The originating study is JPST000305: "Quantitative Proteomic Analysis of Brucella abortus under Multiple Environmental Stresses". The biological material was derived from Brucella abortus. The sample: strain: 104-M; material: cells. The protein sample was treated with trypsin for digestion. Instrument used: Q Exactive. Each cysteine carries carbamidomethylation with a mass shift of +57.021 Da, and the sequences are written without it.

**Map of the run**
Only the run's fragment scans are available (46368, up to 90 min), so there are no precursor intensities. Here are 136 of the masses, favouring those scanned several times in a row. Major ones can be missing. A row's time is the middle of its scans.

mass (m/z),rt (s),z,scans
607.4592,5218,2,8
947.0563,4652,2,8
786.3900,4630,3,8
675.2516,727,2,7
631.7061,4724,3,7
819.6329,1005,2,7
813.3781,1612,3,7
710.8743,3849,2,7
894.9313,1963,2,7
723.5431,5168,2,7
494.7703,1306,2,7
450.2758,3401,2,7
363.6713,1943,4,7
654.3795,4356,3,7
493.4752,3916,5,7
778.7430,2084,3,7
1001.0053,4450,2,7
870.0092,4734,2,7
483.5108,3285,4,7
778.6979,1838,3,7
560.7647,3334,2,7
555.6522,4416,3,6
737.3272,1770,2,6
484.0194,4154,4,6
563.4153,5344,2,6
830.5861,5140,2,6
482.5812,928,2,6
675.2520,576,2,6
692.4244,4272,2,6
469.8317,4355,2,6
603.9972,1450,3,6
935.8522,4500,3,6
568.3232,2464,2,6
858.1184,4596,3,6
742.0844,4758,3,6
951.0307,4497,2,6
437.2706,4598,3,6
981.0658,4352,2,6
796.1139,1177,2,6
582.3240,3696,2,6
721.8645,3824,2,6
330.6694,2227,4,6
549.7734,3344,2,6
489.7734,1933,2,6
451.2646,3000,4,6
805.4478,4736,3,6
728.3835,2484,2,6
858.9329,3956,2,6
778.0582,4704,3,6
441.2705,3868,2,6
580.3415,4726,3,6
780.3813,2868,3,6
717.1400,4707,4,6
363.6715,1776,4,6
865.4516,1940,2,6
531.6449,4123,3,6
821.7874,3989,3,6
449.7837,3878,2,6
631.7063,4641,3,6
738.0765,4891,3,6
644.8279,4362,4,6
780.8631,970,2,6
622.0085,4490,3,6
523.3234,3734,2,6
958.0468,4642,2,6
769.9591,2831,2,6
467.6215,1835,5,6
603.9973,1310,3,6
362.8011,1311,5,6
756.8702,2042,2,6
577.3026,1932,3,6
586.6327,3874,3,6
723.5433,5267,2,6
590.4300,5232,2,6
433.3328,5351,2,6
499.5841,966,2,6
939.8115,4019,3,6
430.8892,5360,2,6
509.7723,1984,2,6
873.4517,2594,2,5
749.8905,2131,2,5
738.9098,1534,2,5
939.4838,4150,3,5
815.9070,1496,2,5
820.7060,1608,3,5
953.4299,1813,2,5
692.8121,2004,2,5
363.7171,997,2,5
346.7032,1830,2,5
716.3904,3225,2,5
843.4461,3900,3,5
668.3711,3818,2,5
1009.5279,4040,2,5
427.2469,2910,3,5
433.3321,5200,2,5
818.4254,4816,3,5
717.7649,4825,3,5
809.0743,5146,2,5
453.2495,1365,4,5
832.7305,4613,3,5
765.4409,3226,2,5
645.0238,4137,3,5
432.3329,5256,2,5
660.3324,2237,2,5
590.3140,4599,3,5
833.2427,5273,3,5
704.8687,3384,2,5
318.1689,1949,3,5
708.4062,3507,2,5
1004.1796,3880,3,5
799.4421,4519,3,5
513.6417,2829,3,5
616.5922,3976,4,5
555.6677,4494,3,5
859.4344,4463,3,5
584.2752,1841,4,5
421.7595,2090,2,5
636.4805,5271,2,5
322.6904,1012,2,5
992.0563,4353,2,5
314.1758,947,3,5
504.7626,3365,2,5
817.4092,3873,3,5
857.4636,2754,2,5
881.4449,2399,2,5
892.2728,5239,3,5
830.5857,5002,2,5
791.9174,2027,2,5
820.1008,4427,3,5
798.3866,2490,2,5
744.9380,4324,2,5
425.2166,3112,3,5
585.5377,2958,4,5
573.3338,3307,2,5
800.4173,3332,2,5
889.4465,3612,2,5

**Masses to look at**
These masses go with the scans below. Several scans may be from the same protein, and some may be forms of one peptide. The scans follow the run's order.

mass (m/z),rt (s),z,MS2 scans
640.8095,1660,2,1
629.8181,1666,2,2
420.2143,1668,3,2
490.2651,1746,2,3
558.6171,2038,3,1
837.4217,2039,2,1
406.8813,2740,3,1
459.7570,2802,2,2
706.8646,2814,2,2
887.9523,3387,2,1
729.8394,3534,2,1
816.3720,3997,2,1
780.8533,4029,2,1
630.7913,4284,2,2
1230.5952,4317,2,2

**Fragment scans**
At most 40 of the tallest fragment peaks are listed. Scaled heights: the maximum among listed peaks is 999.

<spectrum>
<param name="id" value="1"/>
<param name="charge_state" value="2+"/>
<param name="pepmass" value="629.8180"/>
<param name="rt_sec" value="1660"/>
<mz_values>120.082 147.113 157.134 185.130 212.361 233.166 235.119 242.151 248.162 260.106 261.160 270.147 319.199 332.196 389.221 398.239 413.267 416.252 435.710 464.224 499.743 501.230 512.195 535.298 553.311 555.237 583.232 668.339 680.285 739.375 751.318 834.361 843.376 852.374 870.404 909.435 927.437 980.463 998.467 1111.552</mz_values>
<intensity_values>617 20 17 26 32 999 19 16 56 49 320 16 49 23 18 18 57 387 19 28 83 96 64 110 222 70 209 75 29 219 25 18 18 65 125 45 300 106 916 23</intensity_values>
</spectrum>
What it could be:
1. FIAGMADHPATK [0.99]
Interpreted peaks: immonium F 120.08; y1 147.11; IA-CO internal 157.13; IA internal 185.13; a2 233.17; HP internal 235.12; IAG internal 242.15; y2 248.16; AGM internal 260.11; b2 261.16; PAT internal 270.15; y3 319.20; b3 332.20; b4 389.22; y4-H2O 398.24; y4 416.25; y8^2+ 435.71; y9^2+ 464.22; y10^2+ 499.74; y5-H2O 535.30; y5 553.31; y6 668.34; y7 739.38; b8 843.38; y8 870.40; y9-H2O 909.44; y9 927.44; y10-H2O 980.46; y10 998.47; y11 1111.55

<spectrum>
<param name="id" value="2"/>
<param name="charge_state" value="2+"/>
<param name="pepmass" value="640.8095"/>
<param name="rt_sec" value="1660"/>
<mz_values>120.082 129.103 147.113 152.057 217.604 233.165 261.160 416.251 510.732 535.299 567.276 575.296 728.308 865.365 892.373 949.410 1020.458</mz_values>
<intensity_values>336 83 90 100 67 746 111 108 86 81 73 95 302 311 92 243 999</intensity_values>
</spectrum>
Relative to scan 1, this peptide measures about 21.98 Da heavier. The peaks in common include scan 1's b2, y1 and y4. Moved by the same mass, divided by the ion's charge: scan 1's b8 to 865.37, y9 to 949.41, y10 to 1020.46, y10^2+ to 510.73.
What it could be:
1. FIAGMADHPATK plus a sodium ion in place of a proton (+21.982 Da), site not determined [0.90]
Interpreted peaks: immonium F 120.08; y1-H2O 129.10; y1 147.11; a2 233.17; b2 261.16; y4 416.25; y10^2+ 510.73; y5-H2O 535.30; y11^2+ 567.28; b7 728.31; b8 865.37; y9 949.41; y10 1020.46

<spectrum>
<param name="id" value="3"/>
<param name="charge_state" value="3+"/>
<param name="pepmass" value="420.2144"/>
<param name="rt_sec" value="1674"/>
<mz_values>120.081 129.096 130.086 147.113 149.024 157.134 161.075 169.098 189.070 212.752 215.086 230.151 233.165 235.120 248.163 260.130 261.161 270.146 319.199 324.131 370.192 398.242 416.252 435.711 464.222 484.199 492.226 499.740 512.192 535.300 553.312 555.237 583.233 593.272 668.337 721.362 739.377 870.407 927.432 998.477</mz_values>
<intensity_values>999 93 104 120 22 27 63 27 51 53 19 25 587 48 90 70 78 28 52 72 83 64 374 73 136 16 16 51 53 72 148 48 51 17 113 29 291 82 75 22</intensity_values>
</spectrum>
The same neutral mass as scan 1, at another charge and at about the same time. Shared peaks include scan 1's y5, y6, y7, y8^2+, y9, y9^2+, y10 and y10^2+.
What it could be:
1. FIAGMADHPATK [0.99]
Interpreted peaks: immonium F 120.08; y1-NH3 130.09; y1 147.11; GM-CO internal 161.08; PA internal 169.10; GM internal 189.07; y2-H2O 230.15; a2 233.17; HP internal 235.12; y2 248.16; b2 261.16; PAT internal 270.15; y3 319.20; ADH internal 324.13; y7^2+ 370.19; y4-H2O 398.24; y4 416.25; y8^2+ 435.71; y9^2+ 464.22; y10^2+ 499.74; y5-H2O 535.30; y5 553.31; y6 668.34; y7-H2O 721.36; y7 739.38; y9 927.43; y10 998.48

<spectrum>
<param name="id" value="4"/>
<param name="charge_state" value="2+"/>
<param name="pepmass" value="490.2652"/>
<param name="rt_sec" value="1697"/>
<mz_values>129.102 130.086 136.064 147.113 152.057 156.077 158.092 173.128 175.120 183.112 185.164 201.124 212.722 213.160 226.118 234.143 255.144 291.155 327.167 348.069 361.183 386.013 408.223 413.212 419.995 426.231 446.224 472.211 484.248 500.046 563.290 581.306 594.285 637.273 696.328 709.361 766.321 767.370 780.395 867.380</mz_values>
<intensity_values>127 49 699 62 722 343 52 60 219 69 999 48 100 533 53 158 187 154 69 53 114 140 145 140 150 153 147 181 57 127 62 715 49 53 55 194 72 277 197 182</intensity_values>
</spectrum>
What it could be:
1. VLADPAGTVH [0.99]
Interpreted peaks: y1 156.08; TV-CO internal 173.13; TV-H2O internal 183.11; a2 185.16; TV internal 201.12; b2 213.16; PAG internal 226.12; y2 255.14; y6^2+ 291.16; PAGT internal 327.17; y4 413.21; PAGTV internal 426.23; y5 484.25; y6-H2O 563.29; y6 581.31; y7 696.33; y8 767.37

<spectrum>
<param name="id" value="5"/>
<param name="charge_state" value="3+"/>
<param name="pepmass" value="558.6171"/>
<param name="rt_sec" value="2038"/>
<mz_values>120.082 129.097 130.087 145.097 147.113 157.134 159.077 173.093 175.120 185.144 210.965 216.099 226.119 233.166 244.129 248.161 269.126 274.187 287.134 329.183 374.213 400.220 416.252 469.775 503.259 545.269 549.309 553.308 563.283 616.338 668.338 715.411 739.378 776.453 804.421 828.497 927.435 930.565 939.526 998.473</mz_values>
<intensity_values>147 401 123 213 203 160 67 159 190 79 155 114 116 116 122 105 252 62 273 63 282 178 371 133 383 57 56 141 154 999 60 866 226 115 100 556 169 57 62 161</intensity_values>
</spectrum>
Compared with scan 1, this peptide measures about 415.21 Da heavier. The peaks in common include that scan's y1, y2, y4, y5, y6, y7, y9 and y10. Moved by the same mass: scan 1's b4 to 804.42 (b8 here).
What it could be:
1. TADKFIAGMADHPATK [0.99]
Interpreted peaks: immonium F 120.08; y1-NH3 130.09; a2 145.10; y1 147.11; b2 173.09; y2 248.16; y4 416.25; b5-H2O 545.27; y5 553.31; b5 563.28; y6 668.34; y7 739.38; b8 804.42; y9 927.44; y10 998.47

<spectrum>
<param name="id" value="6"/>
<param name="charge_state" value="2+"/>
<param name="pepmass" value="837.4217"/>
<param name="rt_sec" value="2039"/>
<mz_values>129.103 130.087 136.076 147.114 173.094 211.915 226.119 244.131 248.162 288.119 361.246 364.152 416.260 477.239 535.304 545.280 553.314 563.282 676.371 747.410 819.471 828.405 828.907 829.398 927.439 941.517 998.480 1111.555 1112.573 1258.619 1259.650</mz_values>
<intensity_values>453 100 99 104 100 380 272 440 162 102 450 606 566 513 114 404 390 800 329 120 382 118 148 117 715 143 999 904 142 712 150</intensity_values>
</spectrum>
The same neutral mass as scan 5, in a different charge state and at about the same time. Shared peaks include scan 5's b2, b5, y1, y2, y4, y5, y9 and y10.
What it could be:
1. TADKFIAGMADHPATK [0.99]
Interpreted peaks: y1-H2O 129.10; y1-NH3 130.09; y1 147.11; b2 173.09; DK internal 244.13; y2 248.16; b3 288.12; y4 416.26; y5-H2O 535.30; b5-H2O 545.28; y5 553.31; b5 563.28; b6 676.37; b7 747.41; parent-NH3^2+ 828.91; y9 927.44; y10 998.48; y11 1111.56; y12 1258.62

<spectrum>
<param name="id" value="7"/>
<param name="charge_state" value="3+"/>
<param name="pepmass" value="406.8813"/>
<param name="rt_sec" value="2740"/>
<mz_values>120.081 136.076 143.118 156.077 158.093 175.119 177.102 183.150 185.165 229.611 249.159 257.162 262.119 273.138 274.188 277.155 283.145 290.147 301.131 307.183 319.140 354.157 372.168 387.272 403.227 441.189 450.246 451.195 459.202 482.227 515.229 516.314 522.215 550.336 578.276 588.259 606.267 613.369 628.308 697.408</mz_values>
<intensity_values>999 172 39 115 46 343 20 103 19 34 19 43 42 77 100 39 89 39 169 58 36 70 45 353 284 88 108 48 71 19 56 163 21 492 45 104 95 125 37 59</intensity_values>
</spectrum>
What it could be:
1. HYASFPIIDR [0.99]
Interpreted peaks: immonium F 120.08; immonium Y 136.08; y1-NH3 158.09; y1 175.12; a2 273.14; y2 290.15; b2 301.13; b3-H2O 354.16; b3 372.17; y3 403.23; b4-H2O 441.19; b4 459.20; y4 516.31; a5 578.28; b5-H2O 588.26; b5 606.27; y5 613.37

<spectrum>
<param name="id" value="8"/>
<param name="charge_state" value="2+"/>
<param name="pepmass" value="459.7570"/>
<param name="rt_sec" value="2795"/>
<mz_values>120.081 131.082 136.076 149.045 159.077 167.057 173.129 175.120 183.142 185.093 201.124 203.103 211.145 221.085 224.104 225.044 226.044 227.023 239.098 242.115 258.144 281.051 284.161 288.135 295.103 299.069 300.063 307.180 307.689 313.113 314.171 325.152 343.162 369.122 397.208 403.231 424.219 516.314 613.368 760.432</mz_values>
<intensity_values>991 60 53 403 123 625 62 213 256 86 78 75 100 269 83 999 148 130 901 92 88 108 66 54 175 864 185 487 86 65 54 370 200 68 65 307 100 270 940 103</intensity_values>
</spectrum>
Against scan 7, the neutral mass is about 300.12 Da lighter. The peaks in common include that scan's y1, y3, y4 and y5. Shifted by that mass: that scan's b4 to 159.08 (b2 here).
What it could be:
1. ASFPIIDR [0.99]
Interpreted peaks: immonium F 120.08; a2 131.08; b2 159.08; y1 175.12; b3-H2O 288.14; y3 403.23; y4 516.31; y5 613.37; y6 760.43

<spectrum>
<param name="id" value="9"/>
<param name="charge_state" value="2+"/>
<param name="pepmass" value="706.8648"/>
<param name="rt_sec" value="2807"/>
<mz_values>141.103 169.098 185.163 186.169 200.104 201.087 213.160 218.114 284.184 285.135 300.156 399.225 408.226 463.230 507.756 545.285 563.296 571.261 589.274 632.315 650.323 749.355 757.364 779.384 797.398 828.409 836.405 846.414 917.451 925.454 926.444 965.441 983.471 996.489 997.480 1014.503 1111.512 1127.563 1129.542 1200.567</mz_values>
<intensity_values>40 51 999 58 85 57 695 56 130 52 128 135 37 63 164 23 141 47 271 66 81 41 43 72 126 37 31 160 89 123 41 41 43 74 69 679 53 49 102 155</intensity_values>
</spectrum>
Relative to scan 4, this peptide measures about 433.20 Da heavier. Recurring here: that scan's b2. Shifted by that mass, divided by the ion's charge: that scan's y1 to 589.27 (y5 here), y4 to 846.41 (y8 here), y5 to 917.45 (y9 here), y6 to 1014.50 (y10 here), y6^2+ to 507.76 (y10^2+ here).
What it could be:
1. VLADPAGTVHSFQA [0.99]
Interpreted peaks: PA-CO internal 141.10; PA internal 169.10; a2 185.16; a2 isotope 186.17; y2-H2O 200.10; y2-NH3 201.09; b2 213.16; y2 218.11; LAD internal 300.16; b4 399.23; y10^2+ 507.76; PAGTVH internal 563.30; y5-H2O 571.26; y5 589.27; y8-H2O 828.41; y8 846.41; y9 917.45; y10-H2O 996.49; y10-NH3 997.48; y10 1014.50; y11-H2O 1111.51; y12 1200.57

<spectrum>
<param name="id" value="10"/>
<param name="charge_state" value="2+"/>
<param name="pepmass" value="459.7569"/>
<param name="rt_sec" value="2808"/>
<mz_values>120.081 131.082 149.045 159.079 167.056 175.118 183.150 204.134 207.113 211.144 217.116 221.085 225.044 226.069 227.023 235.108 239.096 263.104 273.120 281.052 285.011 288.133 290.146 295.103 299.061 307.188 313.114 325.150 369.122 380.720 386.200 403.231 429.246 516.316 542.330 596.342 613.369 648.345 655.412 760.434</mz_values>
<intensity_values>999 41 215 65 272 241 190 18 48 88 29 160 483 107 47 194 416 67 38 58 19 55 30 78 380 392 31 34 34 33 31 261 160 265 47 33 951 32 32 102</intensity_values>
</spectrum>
Same precursor as scan 8 and at about the same time. Shared peaks include scan 8's b2, y1, y3, y4, y5 and y6.
What it could be:
1. ASFPIIDR [0.99]
Interpreted peaks: immonium F 120.08; a2 131.08; b2 159.08; y1 175.12; PI-CO internal 183.15; SF-CO internal 207.11; PI internal 211.14; SF internal 235.11; y2-NH3 273.12; b3-H2O 288.13; y2 290.15; y5^2+ 307.19; y6^2+ 380.72; y3-NH3 386.20; y3 403.23; y4 516.32; y5-NH3 596.34; y5 613.37; y6 760.43

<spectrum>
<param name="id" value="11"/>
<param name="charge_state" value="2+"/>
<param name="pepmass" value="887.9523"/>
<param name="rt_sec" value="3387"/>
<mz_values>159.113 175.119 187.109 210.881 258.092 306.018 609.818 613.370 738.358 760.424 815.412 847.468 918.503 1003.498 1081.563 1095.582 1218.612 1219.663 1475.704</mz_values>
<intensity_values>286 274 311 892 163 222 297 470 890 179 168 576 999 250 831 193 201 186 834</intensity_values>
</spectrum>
Against scan 8, this peptide measures about 856.39 Da heavier. Shared peaks include that scan's y1, y5 and y6.
What it could be:
1. SVLPCHYASFPIIDR [0.99]
Interpreted peaks: a2 159.11; y1 175.12; b2 187.11; PC internal 258.09; y10^2+ 609.82; y5 613.37; y12^2+ 738.36; y6 760.42; y7 847.47; y8 918.50; y9 1081.56; y10 1218.61; y12 1475.70

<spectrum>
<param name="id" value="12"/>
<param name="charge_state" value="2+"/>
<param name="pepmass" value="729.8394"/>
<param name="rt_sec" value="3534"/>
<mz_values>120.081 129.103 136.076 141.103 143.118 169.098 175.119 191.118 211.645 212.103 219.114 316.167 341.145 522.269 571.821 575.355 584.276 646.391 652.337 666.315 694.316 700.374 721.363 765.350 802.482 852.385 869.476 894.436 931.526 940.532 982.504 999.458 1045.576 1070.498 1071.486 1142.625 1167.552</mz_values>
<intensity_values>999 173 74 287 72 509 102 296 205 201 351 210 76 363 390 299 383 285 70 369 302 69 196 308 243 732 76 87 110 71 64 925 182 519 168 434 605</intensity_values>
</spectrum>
What it could be:
1. SGFPAFSAGDFAER [0.99]
Interpreted peaks: immonium F 120.08; PA-CO internal 141.10; PA internal 169.10; y1 175.12; FPA internal 316.17; y4 522.27; y11^2+ 584.28; b7 694.32; b8 765.35; y8 852.39; y9 999.46; y10 1070.50; y11 1167.55
Apparently also in the isolation window: AFVPNEGVAPAFLK/2 at m/z 730.40, with b2 219.11; y5 575.36; y6 646.39; y8 802.48; y9 931.53; b10 982.50; y10 1045.58; y11 1142.63

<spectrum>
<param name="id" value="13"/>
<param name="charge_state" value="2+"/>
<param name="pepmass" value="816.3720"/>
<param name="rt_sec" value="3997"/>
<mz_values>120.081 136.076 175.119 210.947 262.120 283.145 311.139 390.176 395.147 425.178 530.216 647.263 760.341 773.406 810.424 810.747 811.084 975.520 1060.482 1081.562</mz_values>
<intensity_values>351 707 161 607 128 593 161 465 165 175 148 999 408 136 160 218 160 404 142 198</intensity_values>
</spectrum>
What it could be:
1. YFNFNSVLPCHYA [0.99]
Interpreted peaks: immonium F 120.08; immonium Y 136.08; FN internal 262.12; a2 283.15; b2 311.14; y3 390.18; PCH internal 395.15; b3 425.18; y5 647.26; y6 760.34; y9 1060.48

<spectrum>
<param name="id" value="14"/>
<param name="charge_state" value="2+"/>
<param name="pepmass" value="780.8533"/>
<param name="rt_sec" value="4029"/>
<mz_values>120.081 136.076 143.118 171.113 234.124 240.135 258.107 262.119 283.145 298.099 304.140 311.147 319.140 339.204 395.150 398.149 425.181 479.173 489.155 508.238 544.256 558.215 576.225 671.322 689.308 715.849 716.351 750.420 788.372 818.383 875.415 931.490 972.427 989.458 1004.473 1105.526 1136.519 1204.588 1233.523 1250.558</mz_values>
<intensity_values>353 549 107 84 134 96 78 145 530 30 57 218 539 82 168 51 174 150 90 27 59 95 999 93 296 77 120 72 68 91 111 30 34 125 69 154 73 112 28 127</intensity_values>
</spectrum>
Against scan 13, this peptide measures about 71.04 Da lighter. Recurring here: that scan's b3. Shifted by that mass: scan 13's y3 to 319.14 (y2 here), y5 to 576.23 (y4 here), y6 to 689.31 (y5 here), y9 to 989.46 (y8 here).
What it could be:
1. YFNFNSVLPCHY [0.99]
Interpreted peaks: immonium F 120.08; immonium Y 136.08; FN-CO internal 234.12; FN internal 262.12; a2 283.15; CH internal 298.10; y2 319.14; PCH internal 395.15; b3 425.18; y3 479.17; y4-H2O 558.22; y4 576.23; y5 689.31; y6 788.37; y7 875.42; y8-NH3 972.43; y8 989.46; y9 1136.52; y10-NH3 1233.52; y10 1250.56

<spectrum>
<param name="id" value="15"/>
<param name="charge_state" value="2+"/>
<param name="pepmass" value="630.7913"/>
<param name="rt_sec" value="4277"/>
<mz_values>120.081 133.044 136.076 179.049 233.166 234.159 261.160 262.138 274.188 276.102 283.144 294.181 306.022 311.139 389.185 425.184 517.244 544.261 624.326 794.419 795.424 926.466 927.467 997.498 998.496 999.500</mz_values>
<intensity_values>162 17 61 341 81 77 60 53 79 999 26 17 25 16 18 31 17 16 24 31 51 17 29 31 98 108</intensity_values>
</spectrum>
Against scan 14, this peptide measures about 300.12 Da lighter. Recurring here: scan 14's b3. Moved by the same mass: scan 14's y3 to 179.05 (y1 here), y4 to 276.10 (y2 here), y5 to 389.19 (y3 here).
What it could be:
1. YFNFNSVLPC [0.99]
Interpreted peaks: immonium F 120.08; immonium C(cam) 133.04; immonium Y 136.08; y1 179.05; y2 276.10; a2 283.14; b2 311.14; y3 389.19; b3 425.18

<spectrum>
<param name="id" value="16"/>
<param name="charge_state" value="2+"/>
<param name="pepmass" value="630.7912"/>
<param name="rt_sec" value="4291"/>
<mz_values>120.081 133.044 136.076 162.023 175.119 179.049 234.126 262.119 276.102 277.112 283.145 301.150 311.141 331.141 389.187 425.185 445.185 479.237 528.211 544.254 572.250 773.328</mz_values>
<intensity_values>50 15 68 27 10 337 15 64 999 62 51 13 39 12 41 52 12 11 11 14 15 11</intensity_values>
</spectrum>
The same precursor as scan 15 and at about the same time. Recurring here: scan 15's b2, b3, y1, y2 and y3.
What it could be:
1. YFNFNSVLPC [0.99]
Interpreted peaks: immonium F 120.08; immonium C(cam) 133.04; immonium Y 136.08; y1 179.05; FN-CO internal 234.13; FN internal 262.12; y2 276.10; a2 283.15; NSV internal 301.15; b2 311.14; y3 389.19; b3 425.19; a4 544.25; b4 572.25; b6 773.33

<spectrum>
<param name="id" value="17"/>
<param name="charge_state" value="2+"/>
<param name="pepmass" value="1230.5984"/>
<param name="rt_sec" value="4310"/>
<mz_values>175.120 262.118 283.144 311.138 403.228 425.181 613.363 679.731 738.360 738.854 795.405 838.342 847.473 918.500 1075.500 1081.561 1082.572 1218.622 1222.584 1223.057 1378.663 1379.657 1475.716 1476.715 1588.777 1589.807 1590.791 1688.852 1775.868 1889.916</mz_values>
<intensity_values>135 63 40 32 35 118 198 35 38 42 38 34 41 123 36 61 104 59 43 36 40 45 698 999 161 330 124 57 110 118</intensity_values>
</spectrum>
Relative to scan 11, this peptide measures about 685.29 Da heavier. The peaks in common include that scan's y1, y5, y7, y8, y9, y10, y12 and y12^2+.
What it could be:
1. YFNFNSVLPCHYASFPIIDR [0.99]
Interpreted peaks: y1 175.12; FN internal 262.12; a2 283.14; b2 311.14; y3 403.23; b3 425.18; y5 613.36; y12^2+ 738.36; y7 847.47; y8 918.50; y9 1081.56; y10 1218.62; y11 1378.66; y11 isotope 1379.66; y12 1475.72; y12 isotope 1476.72; y13 1588.78

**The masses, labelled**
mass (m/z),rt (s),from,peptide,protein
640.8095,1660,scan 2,FIAGMADHPATK with a sodium ion in place of a proton (+21.982 Da) (unlocalised),BruAb2_0628
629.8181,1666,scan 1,FIAGMADHPATK,BruAb2_0628
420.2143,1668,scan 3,FIAGMADHPATK,BruAb2_0628
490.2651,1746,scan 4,VLADPAGTVH,BruAb2_0628
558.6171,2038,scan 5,TADKFIAGMADHPATK,BruAb2_0628
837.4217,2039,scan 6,TADKFIAGMADHPATK,BruAb2_0628
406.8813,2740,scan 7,HYASFPIIDR,BruAb2_0628
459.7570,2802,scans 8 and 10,ASFPIIDR,BruAb2_0628
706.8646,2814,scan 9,VLADPAGTVHSFQA,BruAb2_0628
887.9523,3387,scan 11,SVLPCHYASFPIIDR,BruAb2_0628
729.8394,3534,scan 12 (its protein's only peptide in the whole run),SGFPAFSAGDFAER,MutT/nudix family protein (Q57BW4) (rests on one peptide)
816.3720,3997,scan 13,YFNFNSVLPCHYA,BruAb2_0628
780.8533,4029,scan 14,YFNFNSVLPCHY,BruAb2_0628
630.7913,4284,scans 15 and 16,YFNFNSVLPC,BruAb2_0628
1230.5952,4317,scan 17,YFNFNSVLPCHYASFPIIDR,BruAb2_0628

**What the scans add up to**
- Scans 1, 2, 3, 4, 5, 6, 7, 8, 9, 10, 11, 13, 14, 15, 16 and 17: 11 peptides of UPF0173 metal-dependent hydrolase BruAb2_0628 (BruAb2_0628, Q577Z5). These scans cover residues 188-237 of its 237 residues.